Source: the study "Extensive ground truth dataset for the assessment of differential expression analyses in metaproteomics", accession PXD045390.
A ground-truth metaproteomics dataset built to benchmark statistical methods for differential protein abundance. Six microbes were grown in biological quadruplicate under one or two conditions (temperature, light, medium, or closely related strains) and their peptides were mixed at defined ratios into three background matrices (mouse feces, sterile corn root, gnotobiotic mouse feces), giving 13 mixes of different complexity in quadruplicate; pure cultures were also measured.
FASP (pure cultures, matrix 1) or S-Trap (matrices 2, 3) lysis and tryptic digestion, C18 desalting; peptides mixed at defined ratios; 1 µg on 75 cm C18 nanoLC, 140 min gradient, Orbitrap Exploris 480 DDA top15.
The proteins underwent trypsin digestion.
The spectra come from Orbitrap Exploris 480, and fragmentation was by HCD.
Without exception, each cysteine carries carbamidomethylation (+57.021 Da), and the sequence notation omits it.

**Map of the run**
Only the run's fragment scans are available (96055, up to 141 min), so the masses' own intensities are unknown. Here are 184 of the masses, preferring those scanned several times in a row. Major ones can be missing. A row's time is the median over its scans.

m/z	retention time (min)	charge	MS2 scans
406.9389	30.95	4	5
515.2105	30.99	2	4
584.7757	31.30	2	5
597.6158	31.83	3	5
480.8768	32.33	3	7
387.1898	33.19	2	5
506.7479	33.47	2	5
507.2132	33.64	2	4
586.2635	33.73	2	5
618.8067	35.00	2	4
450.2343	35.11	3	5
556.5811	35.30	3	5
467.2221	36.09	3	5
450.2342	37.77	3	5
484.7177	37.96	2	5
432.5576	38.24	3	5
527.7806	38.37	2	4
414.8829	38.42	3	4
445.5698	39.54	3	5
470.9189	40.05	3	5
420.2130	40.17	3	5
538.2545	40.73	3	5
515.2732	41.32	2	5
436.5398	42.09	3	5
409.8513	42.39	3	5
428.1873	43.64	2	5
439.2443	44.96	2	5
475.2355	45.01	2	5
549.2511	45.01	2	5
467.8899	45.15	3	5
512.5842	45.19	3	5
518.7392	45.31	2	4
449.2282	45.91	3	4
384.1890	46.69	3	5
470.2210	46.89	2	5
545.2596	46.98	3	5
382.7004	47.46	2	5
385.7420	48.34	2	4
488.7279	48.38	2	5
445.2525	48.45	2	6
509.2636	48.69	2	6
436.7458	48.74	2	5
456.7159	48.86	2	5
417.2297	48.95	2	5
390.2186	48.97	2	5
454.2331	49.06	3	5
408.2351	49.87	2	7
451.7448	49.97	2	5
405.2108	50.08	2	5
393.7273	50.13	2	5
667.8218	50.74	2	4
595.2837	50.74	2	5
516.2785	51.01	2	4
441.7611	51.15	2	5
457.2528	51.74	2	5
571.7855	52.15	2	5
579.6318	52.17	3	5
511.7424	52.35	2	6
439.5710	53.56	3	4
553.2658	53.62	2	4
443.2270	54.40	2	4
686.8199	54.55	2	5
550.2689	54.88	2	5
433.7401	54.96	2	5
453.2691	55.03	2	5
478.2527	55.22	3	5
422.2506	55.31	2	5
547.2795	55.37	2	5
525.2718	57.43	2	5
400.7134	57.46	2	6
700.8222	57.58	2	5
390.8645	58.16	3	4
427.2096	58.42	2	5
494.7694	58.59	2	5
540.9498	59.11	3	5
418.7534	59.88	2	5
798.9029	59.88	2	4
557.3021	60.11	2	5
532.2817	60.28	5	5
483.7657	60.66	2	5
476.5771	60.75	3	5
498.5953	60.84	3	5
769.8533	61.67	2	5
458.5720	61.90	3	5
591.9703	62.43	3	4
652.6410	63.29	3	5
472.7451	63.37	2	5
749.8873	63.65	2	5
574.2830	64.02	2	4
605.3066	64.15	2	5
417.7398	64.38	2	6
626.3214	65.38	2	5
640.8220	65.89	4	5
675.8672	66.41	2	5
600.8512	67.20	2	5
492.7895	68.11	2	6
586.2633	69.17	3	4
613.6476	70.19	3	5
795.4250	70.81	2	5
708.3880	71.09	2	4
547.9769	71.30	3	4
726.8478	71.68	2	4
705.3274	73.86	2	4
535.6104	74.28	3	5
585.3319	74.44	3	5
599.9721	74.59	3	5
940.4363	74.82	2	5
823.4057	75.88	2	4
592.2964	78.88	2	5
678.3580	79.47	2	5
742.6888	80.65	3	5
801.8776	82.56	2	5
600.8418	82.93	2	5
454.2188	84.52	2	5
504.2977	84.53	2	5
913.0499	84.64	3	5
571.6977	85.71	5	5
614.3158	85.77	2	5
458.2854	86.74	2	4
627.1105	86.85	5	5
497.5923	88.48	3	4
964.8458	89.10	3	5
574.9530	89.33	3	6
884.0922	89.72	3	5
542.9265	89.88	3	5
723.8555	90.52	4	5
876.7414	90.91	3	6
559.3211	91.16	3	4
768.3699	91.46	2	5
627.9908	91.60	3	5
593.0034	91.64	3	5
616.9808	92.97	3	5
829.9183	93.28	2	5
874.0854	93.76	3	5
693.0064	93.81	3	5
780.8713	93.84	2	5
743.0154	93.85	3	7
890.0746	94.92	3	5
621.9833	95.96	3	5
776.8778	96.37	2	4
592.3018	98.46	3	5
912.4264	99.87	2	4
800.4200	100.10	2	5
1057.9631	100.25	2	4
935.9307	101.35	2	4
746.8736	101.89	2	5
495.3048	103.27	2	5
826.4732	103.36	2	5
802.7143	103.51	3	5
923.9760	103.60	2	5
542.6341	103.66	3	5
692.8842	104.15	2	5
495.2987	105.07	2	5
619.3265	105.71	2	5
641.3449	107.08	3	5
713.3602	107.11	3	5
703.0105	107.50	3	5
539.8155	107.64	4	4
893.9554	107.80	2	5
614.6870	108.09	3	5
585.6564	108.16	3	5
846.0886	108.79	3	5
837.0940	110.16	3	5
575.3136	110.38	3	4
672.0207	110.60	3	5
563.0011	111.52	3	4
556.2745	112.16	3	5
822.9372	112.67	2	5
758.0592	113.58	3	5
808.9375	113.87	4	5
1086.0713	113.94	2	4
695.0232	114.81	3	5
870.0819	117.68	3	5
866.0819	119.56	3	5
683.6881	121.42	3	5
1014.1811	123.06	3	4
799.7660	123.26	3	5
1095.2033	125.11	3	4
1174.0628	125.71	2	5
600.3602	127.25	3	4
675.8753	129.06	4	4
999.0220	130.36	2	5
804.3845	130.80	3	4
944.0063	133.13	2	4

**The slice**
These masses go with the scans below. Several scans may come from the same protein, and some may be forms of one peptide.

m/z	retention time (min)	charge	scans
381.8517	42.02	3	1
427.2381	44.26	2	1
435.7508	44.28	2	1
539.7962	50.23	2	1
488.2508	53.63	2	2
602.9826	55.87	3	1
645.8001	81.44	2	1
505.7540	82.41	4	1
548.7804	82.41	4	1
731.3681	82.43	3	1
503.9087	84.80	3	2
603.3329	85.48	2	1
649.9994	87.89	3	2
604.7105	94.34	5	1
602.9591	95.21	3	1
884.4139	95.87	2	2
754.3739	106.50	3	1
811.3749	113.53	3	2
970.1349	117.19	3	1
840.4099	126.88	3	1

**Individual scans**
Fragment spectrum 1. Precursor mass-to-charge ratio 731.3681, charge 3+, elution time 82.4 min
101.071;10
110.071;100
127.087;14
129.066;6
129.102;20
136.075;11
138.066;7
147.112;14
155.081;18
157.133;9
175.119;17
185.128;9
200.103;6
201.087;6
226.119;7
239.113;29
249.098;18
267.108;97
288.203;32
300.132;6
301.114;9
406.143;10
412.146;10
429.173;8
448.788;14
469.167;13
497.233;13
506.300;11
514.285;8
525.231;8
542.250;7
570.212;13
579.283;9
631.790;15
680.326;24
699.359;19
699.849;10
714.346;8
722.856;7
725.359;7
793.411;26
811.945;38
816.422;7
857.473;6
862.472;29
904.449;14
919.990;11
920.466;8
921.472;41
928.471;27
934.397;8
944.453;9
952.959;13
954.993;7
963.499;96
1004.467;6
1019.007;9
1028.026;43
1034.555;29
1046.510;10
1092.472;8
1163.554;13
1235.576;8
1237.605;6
Labelled peaks: y1 (175.12); y2 (288.20); y7++ (448.79); y8++ (506.30); y14++ (811.95); y15++ (862.47); y16++ (919.99); y17++ (963.50); y18++ (1028.03); b2 (267.11); b4 (469.17); b5 (570.21); b17++ (952.96); y17-NH3++ (954.99); y18-H2O++ (1019.01); b2-H2O (249.10); b10-NH3++ (525.23); a2 (239.11); parent-H2O+++ (725.36); imm(Q) (101.07); imm(H) (110.07)
Sequence: HESDTPASIQDDLLRPELR
Match probability: 0.50
Next best: HESDTPASIQDDLLRPEIR, 0.50
Leucine and isoleucine cannot be told apart here.
Probable co-eluting peptide: GAGNEIQLTDGM(+15.99)LK/2 at m/z 731.86, with b2 (129.07); y1 (147.11); b4 (300.13); b5 (429.17); y5 (579.28); y6 (680.33); y7 (793.41); y8 (921.47); y9 (1034.56)

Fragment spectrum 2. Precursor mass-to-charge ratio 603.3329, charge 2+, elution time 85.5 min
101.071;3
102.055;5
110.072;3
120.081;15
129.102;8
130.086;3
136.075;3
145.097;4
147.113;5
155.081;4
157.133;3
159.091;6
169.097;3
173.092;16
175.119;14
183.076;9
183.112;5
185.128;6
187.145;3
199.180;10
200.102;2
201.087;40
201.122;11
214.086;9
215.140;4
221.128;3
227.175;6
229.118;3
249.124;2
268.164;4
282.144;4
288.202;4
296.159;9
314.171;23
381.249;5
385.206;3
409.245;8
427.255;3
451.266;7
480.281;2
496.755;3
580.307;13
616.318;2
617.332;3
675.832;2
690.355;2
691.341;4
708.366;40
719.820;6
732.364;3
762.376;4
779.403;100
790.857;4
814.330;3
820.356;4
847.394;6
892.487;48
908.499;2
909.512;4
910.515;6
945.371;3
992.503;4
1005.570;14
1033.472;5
Labelled peaks: y1 (175.12); y2 (288.20); y3 (451.27); y4 (580.31); y5 (708.37); y6 (779.40); y7 (892.49); y8 (1005.57); b2 (201.09); b3 (314.17); b4 (427.26); y5-H2O (690.36); y5-NH3 (691.34); y6-NH3 (762.38); b2-H2O (183.08); b3-H2O (296.16); b4-H2O (409.25); b5-H2O (480.28); a1 (102.06); a2 (173.09); internal-AL-CO (157.13); internal-AL (185.13); internal-LL-CO (199.18); internal-AQ (200.10); internal-LL (227.18); imm(Q) (101.07); imm(Y) (136.08)
Sequence: EALLAQEYLR
Match probability: 0.99

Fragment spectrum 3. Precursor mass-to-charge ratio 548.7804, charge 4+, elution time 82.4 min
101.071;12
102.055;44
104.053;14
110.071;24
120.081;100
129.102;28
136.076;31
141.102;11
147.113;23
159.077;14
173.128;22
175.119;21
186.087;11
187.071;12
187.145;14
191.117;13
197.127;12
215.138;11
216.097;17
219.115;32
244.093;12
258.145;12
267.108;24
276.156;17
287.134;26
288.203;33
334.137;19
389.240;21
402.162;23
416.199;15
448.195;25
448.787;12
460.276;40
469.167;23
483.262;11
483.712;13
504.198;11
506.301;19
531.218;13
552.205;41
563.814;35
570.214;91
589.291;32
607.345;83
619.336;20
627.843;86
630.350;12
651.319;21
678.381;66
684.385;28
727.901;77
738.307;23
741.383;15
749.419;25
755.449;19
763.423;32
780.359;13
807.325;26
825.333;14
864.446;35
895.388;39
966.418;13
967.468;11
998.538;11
Labelled peaks: y1 (175.12); y2 (288.20); y7++ (448.79); y8++ (506.30); y9++ (563.81); y10++ (627.84); y11++ (684.39); y12++ (727.90); y13++ (763.42); b2 (267.11); b4 (469.17); b5 (570.21); b6++ (334.14); b7 (738.31); b8 (825.33); b5-H2O (552.21); b8-H2O (807.33); imm(Q) (101.07); imm(E) (102.06); imm(H) (110.07)
Sequence: HESDTPASIQDDLLRPELR
Match probability: 0.50
Next best: HESDTPASIQDDLLRPEIR, 0.50
Leucine and isoleucine cannot be told apart here.
Probable co-eluting peptide: M(+15.99)VKEFEDAAFALEK/3 at m/z 548.60, with y1 (147.11); y2 (276.16); y3 (389.24); y4 (460.28); y5 (607.35); b5 (651.32); y6 (678.38); y7 (749.42); b6 (780.36); y8 (864.45); b7 (895.39); b8 (966.42)

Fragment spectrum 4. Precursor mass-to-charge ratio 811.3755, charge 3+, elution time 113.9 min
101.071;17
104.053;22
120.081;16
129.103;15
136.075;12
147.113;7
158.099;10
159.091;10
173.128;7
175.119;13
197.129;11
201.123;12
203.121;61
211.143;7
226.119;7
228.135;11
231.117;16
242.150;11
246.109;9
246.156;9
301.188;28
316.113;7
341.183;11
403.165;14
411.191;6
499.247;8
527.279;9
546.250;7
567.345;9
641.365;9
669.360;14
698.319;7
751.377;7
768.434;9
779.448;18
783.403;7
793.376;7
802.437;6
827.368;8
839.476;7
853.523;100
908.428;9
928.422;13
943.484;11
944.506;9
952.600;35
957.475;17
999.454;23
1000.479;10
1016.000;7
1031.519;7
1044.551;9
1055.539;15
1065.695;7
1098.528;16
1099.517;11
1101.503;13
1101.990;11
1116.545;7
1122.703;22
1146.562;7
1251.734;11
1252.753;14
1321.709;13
Labelled peaks: y1 (175.12); y2 (246.16); y6 (698.32); y7 (827.37); y8 (928.42); y9 (999.45); y10 (1098.53); y16++ (908.43); y20++ (1101.50); b2 (231.12); b4 (403.17); a2 (203.12); internal-DAE (316.11); imm(M) (104.05)
Sequence: MVGDLTSEVECIVATEHDAEAR
Match probability: 0.90

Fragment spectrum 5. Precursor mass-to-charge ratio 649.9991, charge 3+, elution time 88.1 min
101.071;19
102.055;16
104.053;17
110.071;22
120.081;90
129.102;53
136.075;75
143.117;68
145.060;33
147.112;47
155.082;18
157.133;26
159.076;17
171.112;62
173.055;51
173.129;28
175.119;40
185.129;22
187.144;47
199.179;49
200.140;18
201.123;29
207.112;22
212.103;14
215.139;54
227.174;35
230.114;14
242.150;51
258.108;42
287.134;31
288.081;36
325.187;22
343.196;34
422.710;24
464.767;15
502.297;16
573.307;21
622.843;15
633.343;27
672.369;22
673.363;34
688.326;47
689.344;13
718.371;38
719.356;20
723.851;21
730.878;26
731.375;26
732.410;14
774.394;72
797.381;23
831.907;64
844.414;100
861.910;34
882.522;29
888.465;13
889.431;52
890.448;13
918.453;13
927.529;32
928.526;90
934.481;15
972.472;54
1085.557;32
Labelled peaks: y1 (175.12); y11++ (688.33); y12++ (723.85); y13++ (797.38); y15++ (889.43); b2 (171.11); b3 (242.15); b5 (502.30); y2-NH3 (287.13); a2 (143.12); imm(Q) (101.07); imm(E) (102.06); imm(M) (104.05); imm(F) (120.08)
Sequence: AVALFAPSKEELQEMER
Match probability: 0.90

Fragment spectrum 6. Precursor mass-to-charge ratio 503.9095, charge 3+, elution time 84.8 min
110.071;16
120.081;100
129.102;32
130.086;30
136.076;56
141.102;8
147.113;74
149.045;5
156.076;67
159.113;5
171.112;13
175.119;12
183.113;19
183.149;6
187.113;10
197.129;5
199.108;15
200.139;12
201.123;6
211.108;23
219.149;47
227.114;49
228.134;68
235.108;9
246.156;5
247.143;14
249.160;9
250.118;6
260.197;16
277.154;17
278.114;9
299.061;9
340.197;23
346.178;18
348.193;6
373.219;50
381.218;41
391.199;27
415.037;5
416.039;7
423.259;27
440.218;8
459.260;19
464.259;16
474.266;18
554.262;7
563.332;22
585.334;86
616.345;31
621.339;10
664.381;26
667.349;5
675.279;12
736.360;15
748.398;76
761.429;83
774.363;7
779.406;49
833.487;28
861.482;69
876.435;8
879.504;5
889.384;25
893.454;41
Labelled peaks: y1 (175.12); y3 (373.22); y3++ (187.11); y4 (474.27); y5 (621.34); y6 (736.36); b6 (675.28); b7 (774.36); b8 (889.38); imm(H) (110.07); imm(F) (120.08)
Sequence: FGFHDAVDFTPTR
Match probability: 0.99

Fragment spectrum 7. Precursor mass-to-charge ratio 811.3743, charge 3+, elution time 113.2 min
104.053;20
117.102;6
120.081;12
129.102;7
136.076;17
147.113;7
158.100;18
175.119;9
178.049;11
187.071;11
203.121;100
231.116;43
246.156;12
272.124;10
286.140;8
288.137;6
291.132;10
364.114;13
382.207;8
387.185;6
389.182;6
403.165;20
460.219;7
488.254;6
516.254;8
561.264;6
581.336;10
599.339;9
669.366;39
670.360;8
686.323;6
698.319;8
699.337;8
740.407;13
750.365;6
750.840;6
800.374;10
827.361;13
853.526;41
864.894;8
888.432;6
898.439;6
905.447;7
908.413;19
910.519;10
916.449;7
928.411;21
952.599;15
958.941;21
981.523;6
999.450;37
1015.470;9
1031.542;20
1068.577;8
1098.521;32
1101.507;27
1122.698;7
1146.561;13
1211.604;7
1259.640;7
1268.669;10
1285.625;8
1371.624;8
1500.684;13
The same precursor as scan 4. Shared peaks include that scan's y2, y6, y7, y8, y9, y10, y16++ and y20++.
Labelled peaks: y1 (175.12); y2 (246.16); y5 (561.26); y6 (698.32); y7 (827.36); y8 (928.41); y9 (999.45); y10 (1098.52); y11 (1211.60); y12 (1371.62); y12++ (686.32); y13 (1500.68); y13++ (750.84); y14++ (800.37); y15++ (864.89); y16++ (908.41); y17++ (958.94); y18++ (1015.47); y20++ (1101.51); b2 (231.12); b3 (288.14); b4 (403.17); b5 (516.25); a2 (203.12); a5 (488.25); internal-DA (187.07); internal-VGD (272.12); internal-GDL (286.14); internal-GDLT (387.19); imm(M) (104.05)
Sequence: MVGDLTSEVECIVATEHDAEAR
Match probability: 0.99

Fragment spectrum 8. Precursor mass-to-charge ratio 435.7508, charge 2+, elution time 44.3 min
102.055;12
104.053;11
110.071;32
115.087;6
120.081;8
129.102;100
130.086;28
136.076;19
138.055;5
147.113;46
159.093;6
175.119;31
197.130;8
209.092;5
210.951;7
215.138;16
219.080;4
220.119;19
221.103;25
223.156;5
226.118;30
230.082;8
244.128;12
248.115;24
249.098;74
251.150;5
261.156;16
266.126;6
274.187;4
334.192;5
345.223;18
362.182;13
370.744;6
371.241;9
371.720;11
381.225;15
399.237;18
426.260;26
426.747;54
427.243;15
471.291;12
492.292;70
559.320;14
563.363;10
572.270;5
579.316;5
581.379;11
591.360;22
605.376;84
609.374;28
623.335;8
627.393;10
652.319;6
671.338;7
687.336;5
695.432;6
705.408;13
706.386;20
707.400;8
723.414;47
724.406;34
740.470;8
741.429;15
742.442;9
Labelled peaks: y1 (175.12); y2 (274.19); y3 (345.22); y4 (492.29); y5 (605.38); y6 (742.44); y6++ (371.72); b2 (266.13); b2-H2O (248.12); b2-NH3 (249.10); b3-NH3 (362.18); parent-H2O++ (426.75); imm(H) (110.07); imm(F) (120.08)
Sequence: QHIFAVR
Match probability: 0.99

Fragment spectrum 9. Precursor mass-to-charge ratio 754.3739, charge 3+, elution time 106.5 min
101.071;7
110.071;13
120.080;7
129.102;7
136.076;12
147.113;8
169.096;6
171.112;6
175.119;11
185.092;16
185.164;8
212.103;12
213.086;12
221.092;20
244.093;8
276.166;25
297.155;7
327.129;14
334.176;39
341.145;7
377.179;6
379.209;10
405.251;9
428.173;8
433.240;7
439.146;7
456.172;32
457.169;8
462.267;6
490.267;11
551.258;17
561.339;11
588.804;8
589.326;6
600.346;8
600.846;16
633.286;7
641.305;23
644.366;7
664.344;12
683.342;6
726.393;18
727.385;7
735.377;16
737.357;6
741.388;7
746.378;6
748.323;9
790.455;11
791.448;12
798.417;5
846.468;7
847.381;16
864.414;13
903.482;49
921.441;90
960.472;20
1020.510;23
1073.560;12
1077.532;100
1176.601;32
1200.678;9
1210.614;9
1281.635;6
Labelled peaks: y1 (175.12); y2 (276.17); y7 (748.32); y8 (847.38); y9 (960.47); y10 (1073.56); y11 (1210.61); y14++ (741.39); y17++ (903.48); b2 (213.09); b3 (327.13); b4 (456.17); b4-NH3 (439.15); a2 (185.09); internal-AGD (244.09); internal-PNE (341.15); imm(H) (110.07)
Sequence: DPNEPNISIAHLIVDNAGDTR
Match probability: 0.99

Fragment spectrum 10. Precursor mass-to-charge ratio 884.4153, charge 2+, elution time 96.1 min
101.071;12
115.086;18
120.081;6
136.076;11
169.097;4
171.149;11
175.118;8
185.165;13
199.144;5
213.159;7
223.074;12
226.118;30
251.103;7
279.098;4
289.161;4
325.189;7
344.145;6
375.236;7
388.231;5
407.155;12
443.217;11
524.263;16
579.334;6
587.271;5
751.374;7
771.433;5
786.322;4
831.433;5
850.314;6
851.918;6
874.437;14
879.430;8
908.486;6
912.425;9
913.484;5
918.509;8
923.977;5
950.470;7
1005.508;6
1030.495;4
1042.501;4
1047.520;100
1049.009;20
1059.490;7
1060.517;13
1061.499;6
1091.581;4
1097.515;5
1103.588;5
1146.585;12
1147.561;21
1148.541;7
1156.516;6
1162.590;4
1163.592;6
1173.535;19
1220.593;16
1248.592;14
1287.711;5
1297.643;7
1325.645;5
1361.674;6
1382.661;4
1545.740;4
Labelled peaks: y1 (175.12); y2 (289.16); y3 (388.23); y8 (874.44); y9 (1060.52); y10 (1147.56); y11 (1248.59); y12 (1361.67); b2 (279.10); b3 (407.16); y9-H2O (1042.50); a2 (251.10); imm(Q) (101.07); imm(Y) (136.08)
Sequence: DYQLTSWSNDAVVNR
Match probability: 0.99

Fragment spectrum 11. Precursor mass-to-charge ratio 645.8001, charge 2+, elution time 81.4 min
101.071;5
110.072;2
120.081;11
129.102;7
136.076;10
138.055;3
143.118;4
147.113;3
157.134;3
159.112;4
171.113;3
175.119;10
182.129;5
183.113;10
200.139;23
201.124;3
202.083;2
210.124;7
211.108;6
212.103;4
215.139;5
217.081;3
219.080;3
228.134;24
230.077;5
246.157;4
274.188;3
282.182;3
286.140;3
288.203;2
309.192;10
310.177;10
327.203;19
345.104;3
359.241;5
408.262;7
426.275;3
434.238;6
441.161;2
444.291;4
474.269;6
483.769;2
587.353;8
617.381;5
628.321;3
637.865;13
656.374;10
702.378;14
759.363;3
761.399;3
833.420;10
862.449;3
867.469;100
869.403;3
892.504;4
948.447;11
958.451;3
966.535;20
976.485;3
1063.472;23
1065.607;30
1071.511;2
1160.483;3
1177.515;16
Labelled peaks: y1 (175.12); y2 (246.16); y3 (359.24); y4 (474.27); y5 (587.35); y6 (702.38); y7 (833.42); y8 (948.45); y9 (1063.47); y10 (1177.52); b2 (228.13); y10-NH3 (1160.48); b2-H2O (210.12); b2-NH3 (211.11); b4-NH3 (441.16); a2 (200.14); internal-NDD (345.10)
Sequence: INDDMDLDIAR
Match probability: 0.99

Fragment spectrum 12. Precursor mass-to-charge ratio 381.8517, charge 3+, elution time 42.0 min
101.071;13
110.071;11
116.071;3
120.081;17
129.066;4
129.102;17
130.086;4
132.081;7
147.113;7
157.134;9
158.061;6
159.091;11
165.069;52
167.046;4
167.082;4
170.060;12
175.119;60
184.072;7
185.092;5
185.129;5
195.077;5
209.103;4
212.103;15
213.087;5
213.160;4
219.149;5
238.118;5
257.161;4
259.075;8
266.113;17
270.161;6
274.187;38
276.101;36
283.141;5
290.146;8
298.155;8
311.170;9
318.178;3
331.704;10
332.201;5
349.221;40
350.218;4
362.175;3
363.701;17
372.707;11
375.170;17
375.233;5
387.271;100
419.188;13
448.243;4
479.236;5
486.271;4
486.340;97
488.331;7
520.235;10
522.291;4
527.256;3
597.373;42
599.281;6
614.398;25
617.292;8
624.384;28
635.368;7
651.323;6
Labelled peaks: y1 (175.12); y2 (290.15); y3 (419.19); y4 (520.24); y5 (617.29); y8++ (479.24); b4 (527.26); y5-H2O (599.28); b2-NH3 (298.16); imm(W) (159.09)
Sequence: WKPDPTEDR
Match probability: 0.90

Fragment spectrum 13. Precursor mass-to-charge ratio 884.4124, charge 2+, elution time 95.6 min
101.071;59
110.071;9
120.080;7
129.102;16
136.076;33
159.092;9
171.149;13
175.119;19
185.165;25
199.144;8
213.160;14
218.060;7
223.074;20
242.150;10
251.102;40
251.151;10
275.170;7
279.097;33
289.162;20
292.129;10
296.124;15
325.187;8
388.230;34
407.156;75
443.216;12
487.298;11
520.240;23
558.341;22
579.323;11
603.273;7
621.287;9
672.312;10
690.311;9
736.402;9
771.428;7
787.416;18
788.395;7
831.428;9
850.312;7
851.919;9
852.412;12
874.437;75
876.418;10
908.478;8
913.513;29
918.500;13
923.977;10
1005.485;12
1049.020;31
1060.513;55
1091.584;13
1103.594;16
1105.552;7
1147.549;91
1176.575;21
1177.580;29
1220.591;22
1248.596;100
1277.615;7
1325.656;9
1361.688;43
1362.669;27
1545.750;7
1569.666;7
Same precursor as scan 10 and at about the same time. Recurring here: that scan's y1, y2, y3, y8, y9, y10, y11 and y12.
Labelled peaks: y1 (175.12); y2 (289.16); y3 (388.23); y4 (487.30); y5 (558.34); y8 (874.44); y9 (1060.51); y10 (1147.55); y11 (1248.60); y12 (1361.69); b2 (279.10); b3 (407.16); b4 (520.24); b5 (621.29); b5-H2O (603.27); b6-H2O (690.31); a2 (251.10); internal-VV-CO (171.15); internal-VV (199.14); internal-QL (242.15); internal-YQ (292.13); imm(Q) (101.07); imm(Y) (136.08); imm(W) (159.09)
Sequence: DYQLTSWSNDAVVNR
Match probability: 0.90

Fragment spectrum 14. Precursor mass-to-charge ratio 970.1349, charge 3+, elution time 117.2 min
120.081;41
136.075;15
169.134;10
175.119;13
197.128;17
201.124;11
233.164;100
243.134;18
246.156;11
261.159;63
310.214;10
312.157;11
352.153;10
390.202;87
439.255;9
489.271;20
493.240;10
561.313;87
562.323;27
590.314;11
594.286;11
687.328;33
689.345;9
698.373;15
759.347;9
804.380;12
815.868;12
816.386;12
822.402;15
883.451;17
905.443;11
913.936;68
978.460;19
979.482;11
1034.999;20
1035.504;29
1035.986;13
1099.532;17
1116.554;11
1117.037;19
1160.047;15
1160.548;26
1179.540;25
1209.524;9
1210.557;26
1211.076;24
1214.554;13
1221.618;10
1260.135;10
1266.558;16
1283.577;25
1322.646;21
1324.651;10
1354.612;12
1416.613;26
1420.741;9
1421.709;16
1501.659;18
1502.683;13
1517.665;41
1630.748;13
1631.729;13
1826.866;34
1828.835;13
Labelled peaks: y1 (175.12); y2 (246.16); y5 (561.31); y6 (698.37); y8 (883.45); y10 (1099.53); y11 (1214.55); y13 (1416.61); y14 (1517.67); y15 (1630.75); y15++ (815.87); y17 (1826.87); y17++ (913.94); y18++ (978.46); y19++ (1035.00); y21++ (1160.05); y22++ (1210.56); b2 (261.16); b3 (390.20); b4 (489.27); b5 (590.31); b7-H2O (822.40); a2 (233.16); a5 (562.32); internal-PV-CO (169.13); internal-PV (197.13); internal-VT (201.12); internal-IE (243.13); internal-PVI (310.21); internal-TSY (352.15); internal-LEPV (439.26); imm(F) (120.08); imm(Y) (136.08); y19++ M+1 (1035.50); y21++ M+1 (1160.55)
Sequence: FIEVTSYLEPVITSDDTDNAHPAFAR
Match probability: 0.99

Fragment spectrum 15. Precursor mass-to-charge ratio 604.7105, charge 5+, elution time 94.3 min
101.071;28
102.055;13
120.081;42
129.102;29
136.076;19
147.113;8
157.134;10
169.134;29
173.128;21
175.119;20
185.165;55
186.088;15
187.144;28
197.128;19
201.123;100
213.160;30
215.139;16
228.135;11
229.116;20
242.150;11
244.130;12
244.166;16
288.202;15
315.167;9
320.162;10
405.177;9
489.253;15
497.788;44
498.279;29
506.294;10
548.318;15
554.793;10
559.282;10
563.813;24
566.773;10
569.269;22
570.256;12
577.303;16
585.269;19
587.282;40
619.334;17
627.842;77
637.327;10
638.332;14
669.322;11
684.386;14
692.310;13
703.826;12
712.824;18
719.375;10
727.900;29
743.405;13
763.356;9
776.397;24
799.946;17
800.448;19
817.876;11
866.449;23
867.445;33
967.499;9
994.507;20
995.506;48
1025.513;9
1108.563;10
Labelled peaks: y1 (175.12); y2 (288.20); y8++ (506.29); y9++ (563.81); y10++ (627.84); y11++ (684.39); y12++ (727.90); b2 (229.12); y8-NH3++ (497.79); y10-NH3++ (619.33); b16-H2O++ (817.88); a2 (201.12); imm(Q) (101.07); imm(E) (102.06)
Sequence: DIPVMSGKHESDTPASIQDDLLRPELR
Match probability: 0.45
Next best: DIPVMSGKHESDTPASIQDDLLRPEIR, 0.45
Leucine and isoleucine cannot be told apart here.

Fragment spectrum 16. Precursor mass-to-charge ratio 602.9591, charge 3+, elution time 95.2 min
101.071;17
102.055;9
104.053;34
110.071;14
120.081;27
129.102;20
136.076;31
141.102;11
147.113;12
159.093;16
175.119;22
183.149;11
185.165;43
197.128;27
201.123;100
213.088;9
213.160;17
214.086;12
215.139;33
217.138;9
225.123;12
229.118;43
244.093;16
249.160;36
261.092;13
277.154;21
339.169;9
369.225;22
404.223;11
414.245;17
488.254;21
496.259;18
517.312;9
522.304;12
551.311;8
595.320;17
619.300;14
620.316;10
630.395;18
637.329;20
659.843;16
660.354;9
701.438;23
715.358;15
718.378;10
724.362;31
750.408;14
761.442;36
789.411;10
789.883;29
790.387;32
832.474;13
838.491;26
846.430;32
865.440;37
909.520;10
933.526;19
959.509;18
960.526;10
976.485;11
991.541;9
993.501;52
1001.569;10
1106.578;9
Labelled peaks: y1 (175.12); y4 (404.22); y5 (517.31); y6 (630.40); y7 (701.44); y8 (838.49); y9 (1001.57); y11++ (595.32); y12++ (659.84); y13++ (724.36); y14++ (789.88); y15++ (846.43); b2 (229.12); y13-H2O++ (715.36); a2 (201.12); imm(E) (102.06); imm(M) (104.05); imm(H) (110.07); imm(Y) (136.08); y14++ M+1 (790.39)
Sequence: DLMEESTYHALIAASR
Match probability: 0.99
Probable co-eluting peptide: VLQDIDAYLR/2 at m/z 603.33, with b2 (213.16); y4 (522.30); y5 (637.33); y7 (865.44); y8 (993.50)

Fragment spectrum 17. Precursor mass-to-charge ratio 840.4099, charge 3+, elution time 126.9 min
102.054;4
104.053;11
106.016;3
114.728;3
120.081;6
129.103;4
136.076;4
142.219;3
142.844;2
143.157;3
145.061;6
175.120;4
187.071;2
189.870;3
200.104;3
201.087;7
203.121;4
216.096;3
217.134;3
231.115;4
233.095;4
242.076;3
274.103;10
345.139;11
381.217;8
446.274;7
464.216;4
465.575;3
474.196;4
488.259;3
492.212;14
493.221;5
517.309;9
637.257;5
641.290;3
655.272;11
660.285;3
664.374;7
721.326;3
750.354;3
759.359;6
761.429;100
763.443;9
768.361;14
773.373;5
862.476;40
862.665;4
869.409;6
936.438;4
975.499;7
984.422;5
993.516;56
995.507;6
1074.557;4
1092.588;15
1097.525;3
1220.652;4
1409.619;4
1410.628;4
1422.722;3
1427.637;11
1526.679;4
Labelled peaks: y1 (175.12); y4 (446.27); y5 (517.31); y6 (664.37); y7 (761.43); y7++ (381.22); y8 (862.48); y9 (993.52); y10 (1092.59); y12 (1220.65); y14 (1422.72); b2 (145.06); b3 (274.10); b4 (345.14); b5 (492.21); b6 (655.27); b7 (768.36); b8 (869.41); b9 (984.42); b10 (1097.53); b14 (1427.64); b15 (1526.68); y9-H2O (975.50); y9-H2O++ (488.26); y10-H2O (1074.56); b5-H2O (474.20); b6-H2O (637.26); b7-H2O (750.35); b14-H2O (1409.62); a5 (464.22); internal-GE (187.07); internal-EA (201.09); internal-VM-CO (203.12); internal-SGA (216.10); internal-VM (231.12); internal-MT (233.10); imm(E) (102.05); imm(M) (104.05); imm(F) (120.08); imm(Y) (136.08); b14-H2O M+1 (1410.63)
Sequence: SGEAFYLTDLDSGAVMTPFAALSR
Match probability: 0.99

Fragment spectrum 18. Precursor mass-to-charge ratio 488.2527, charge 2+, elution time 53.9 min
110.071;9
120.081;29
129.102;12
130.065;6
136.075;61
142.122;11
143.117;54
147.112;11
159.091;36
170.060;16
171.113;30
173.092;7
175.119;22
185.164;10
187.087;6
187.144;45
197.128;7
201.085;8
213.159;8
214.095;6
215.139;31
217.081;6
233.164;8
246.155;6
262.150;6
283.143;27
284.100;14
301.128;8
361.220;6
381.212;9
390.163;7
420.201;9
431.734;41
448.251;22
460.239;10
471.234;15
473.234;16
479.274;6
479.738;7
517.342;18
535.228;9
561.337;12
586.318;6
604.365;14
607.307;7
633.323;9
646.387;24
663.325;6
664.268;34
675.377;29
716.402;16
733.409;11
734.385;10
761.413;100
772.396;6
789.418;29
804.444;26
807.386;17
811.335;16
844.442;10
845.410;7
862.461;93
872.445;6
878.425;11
Labelled peaks: y1 (175.12); y2 (262.15); y3 (361.22); y4 (448.25); y5 (561.34); y6 (675.38); y7 (789.42); b2 (301.13); y7-NH3 (772.40); b2-NH3 (284.10); parent-NH3++ (479.74); imm(W) (159.09)
Sequence: WNNLSVSR
Match probability: 0.99
Probable co-eluting peptide: VAAEFPDTK/2 at m/z 489.25, with y1 (147.11); b2 (171.11); y4 (460.24); y5 (607.31); y7 (807.39); y8 (878.43)

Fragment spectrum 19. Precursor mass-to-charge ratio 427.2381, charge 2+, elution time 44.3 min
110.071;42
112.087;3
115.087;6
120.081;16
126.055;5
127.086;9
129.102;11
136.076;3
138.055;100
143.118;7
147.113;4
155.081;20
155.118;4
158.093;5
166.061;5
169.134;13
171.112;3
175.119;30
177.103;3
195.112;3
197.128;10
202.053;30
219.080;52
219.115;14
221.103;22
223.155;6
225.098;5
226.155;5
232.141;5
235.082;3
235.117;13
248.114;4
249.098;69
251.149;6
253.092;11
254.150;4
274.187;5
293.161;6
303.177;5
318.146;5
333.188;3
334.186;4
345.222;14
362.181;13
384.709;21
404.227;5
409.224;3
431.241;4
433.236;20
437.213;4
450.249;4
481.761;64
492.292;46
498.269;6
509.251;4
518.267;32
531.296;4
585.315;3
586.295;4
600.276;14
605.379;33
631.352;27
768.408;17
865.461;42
Compared with scan 8, the neutral mass is about 17.03 Da lighter. The peaks in common include that scan's y1, y2, y3, y4 and y5. Moved by the same mass: scan 8's b2 to 249.10.
Labelled peaks: y1 (175.12); y2 (274.19); y3 (345.22); y4 (492.29); y5 (605.38); b2 (249.10); b3 (362.18); b4 (509.25); y1-NH3 (158.09); a2 (221.10); a3 (334.19); imm(H) (110.07); imm(R-NH3) (112.09); imm(F) (120.08)
Sequence: (-17.03)-QHIFAVR
Match probability: 0.99
Probable co-eluting peptide: AM(+15.99)VPPHINAGTR/3 at m/z 427.22, with b2 (219.08); b3 (318.15); y3 (333.19); y4 (404.23); y5 (518.27); y6 (631.35); y7 (768.41); y8 (865.46)

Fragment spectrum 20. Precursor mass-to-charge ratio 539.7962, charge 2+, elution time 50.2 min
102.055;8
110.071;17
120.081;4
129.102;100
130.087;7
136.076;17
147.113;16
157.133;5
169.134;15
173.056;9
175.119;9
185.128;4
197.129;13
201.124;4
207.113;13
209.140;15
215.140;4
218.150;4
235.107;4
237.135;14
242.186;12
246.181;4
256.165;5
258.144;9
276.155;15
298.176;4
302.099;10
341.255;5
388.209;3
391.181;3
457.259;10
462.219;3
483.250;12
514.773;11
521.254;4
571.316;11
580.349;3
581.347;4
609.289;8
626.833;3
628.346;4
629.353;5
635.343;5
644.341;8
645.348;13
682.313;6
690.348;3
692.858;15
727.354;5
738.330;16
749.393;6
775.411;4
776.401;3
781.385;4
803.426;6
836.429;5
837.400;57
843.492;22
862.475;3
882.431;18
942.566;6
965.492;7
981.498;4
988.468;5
Labelled peaks: y1 (147.11); y2 (276.16); y3 (391.18); y4 (462.22); y5 (609.29); y6 (738.33); y7 (837.40); y8 (965.49); y8++ (483.25); b2 (242.19); b3 (341.26); b7 (803.43); y1-H2O (129.10); y1-NH3 (130.09); y2-H2O (258.14); imm(E) (102.06); imm(F) (120.08)
Sequence: IKVEFADEK
Match probability: 0.90
Probable co-eluting peptide: HVAQIEALAK/2 at m/z 540.31, with y2 (218.15); b2 (237.14); b7 (749.39); y8 (843.49); b8 (862.48); y9 (942.57)

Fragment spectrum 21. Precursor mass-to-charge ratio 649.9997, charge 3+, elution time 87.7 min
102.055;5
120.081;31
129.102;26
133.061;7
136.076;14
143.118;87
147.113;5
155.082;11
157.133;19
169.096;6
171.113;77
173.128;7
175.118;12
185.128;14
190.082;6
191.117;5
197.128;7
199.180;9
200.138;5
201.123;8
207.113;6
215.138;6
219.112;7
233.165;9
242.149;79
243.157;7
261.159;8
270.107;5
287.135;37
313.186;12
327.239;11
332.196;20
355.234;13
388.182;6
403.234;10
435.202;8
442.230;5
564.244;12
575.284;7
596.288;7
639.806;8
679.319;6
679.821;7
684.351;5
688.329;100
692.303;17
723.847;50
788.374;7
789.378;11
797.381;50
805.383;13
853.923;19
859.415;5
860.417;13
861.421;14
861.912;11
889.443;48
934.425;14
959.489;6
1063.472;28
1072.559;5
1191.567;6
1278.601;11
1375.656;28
The same precursor as scan 5 and at about the same time. The peaks in common include that scan's b2, b3, y1, y11++, y12++, y13++ and y15++.
Labelled peaks: y1 (175.12); y3 (435.20); y4 (564.24); y5 (692.30); y6 (805.38); y7 (934.43); y8 (1063.47); y9 (1191.57); y9++ (596.29); y10 (1278.60); y10++ (639.81); y11 (1375.66); y11++ (688.33); y12++ (723.85); y13++ (797.38); y14++ (853.92); y15++ (889.44); b2 (171.11); b3 (242.15); b4 (355.23); y2-NH3 (287.14); y11-H2O++ (679.32); y11-NH3++ (679.82); a2 (143.12); a4 (327.24); internal-AL-CO (157.13); internal-AP (169.10); internal-AL (185.13); internal-FA-CO (191.12); internal-FA (219.11); internal-LF-CO (233.17); internal-LF (261.16); internal-PSK (313.19); internal-ALF (332.20); internal-ALFA (403.23); internal-PSKE (442.23); imm(E) (102.06); imm(F) (120.08)
Sequence: AVALFAPSKEELQEMER
Match probability: 0.99

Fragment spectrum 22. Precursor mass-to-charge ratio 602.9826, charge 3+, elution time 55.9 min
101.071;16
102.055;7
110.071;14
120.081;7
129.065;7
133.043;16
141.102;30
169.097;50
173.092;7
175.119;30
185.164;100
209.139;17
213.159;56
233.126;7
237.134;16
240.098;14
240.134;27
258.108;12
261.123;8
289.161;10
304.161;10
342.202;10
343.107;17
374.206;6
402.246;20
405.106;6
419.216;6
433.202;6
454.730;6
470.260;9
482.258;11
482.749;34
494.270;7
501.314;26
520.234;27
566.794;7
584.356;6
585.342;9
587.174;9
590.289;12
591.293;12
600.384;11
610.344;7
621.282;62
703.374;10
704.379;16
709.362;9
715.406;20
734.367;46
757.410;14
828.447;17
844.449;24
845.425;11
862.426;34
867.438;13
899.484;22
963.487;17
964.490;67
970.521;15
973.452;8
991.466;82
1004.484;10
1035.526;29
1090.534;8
Labelled peaks: y1 (175.12); y5 (610.34); y6 (757.41); y7 (828.45); y8 (899.48); y9 (970.52); b2 (237.13); b5 (494.27); b7 (709.36); b8++ (419.22); b9++ (454.73); a2 (209.14); imm(Q) (101.07); imm(H) (110.07); imm(F) (120.08)
Sequence: HVGVTSQQAAAFQHLGR
Match probability: 0.99
Probable co-eluting peptide: LVEQLTSEER/2 at m/z 602.31, with b2 (213.16); y2 (304.16); b3 (342.20); y3 (433.20); b4 (470.26); y4 (520.23); y5 (621.28); y6 (734.37); y7 (862.43); y8 (991.47); y9 (1090.53)

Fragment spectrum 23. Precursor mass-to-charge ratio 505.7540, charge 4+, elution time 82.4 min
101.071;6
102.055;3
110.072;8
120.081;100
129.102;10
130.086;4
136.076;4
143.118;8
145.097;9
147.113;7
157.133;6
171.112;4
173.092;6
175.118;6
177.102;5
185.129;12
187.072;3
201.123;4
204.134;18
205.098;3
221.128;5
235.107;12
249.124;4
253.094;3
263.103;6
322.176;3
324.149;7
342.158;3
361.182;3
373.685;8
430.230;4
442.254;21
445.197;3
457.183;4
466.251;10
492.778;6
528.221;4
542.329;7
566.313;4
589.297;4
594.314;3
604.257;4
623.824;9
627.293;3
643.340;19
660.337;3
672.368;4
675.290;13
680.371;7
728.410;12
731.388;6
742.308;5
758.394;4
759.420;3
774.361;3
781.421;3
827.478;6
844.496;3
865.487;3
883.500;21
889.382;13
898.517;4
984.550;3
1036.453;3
Relative to scan 6, this peptide measures about 510.28 Da heavier. Recurring here: that scan's b6, b7 and b8. Moved by the same mass, divided by the ion's charge: that scan's y3 to 883.50 (y8 here), y3++ to 442.25 (y8++ here), y4 to 984.55 (y9 here).
Labelled peaks: y1 (147.11); y2 (204.13); y4 (430.23); y8 (883.50); y8++ (442.25); y9 (984.55); y9++ (492.78); y10++ (566.31); y11++ (623.82); b2 (205.10); b5 (604.26); b6 (675.29); b7 (774.36); b8 (889.38); b8++ (445.20); b9 (1036.45); y1-H2O (129.10); y1-NH3 (130.09); y8-H2O (865.49); a2 (177.10); internal-AV-CO (143.12); internal-AV (171.11); internal-DA (187.07); internal-FT-CO (221.13); internal-DF-CO (235.11); internal-FT (249.12); internal-HD (253.09); internal-DF (263.10); internal-GFH (342.16); internal-GFHD (457.18); internal-PTRVPE (680.37); imm(E) (102.06); imm(H) (110.07); imm(F) (120.08)
Sequence: FGFHDAVDFTPTRVPEGK
Match probability: 0.99
Probable co-eluting peptide: LAVWGPQLK/2 at m/z 506.30, with b2 (185.13); y5 (542.33); y6 (728.41); y7 (827.48); y8 (898.52)

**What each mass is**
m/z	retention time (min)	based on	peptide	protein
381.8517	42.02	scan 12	WKPDPTEDR	ndvB
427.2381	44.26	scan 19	(-17.03)-QHIFAVR	ndvB
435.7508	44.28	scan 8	QHIFAVR	ndvB
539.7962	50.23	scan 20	IKVEFADEK	ndvB
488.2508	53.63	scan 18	WNNLSVSR	ndvB
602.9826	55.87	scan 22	HVGVTSQQAAAFQHLGR	ndvB
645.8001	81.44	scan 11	INDDMDLDIAR	ndvB
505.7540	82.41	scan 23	FGFHDAVDFTPTRVPEGK	ndvB
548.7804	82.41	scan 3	HESDTPASIQDDLLRPELR (I or L uncertain)	ndvB
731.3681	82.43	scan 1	HESDTPASIQDDLLRPELR (I or L uncertain)	ndvB
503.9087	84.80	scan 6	FGFHDAVDFTPTR	ndvB
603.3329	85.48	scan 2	EALLAQEYLR	ndvB
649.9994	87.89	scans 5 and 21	AVALFAPSKEELQEMER	ndvB
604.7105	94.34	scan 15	DIPVMSGKHESDTPASIQDDLLRPELR (I or L uncertain)	ndvB
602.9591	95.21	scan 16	DLMEESTYHALIAASR	ndvB
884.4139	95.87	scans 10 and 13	DYQLTSWSNDAVVNR	ndvB
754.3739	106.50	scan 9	DPNEPNISIAHLIVDNAGDTR	ndvB
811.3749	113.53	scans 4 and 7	MVGDLTSEVECIVATEHDAEAR	ndvB
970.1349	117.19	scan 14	FIEVTSYLEPVITSDDTDNAHPAFAR	ndvB
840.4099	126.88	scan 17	SGEAFYLTDLDSGAVMTPFAALSR	ndvB

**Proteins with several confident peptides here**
- Scans 1, 2, 3, 4, 5, 6, 7, 8, 9, 10, 11, 12, 13, 14, 15, 16, 17, 18, 19, 20, 21, 22 and 23: 18 peptides of Transmembrane beta (1-->2) glucan biosynthesis protein (ndvB, Q1MAB2, Rhizobium johnstonii). These scans cover residues 1452-1469, 1522-1548, 1582-1598, 1628-1636, 1642-1663, 1676-1701, 1723-1743, 1844-1860, 1902-1922, 1966-1972, 1974-1989, 2006-2022 and 2110-2148 of its 2839 residues.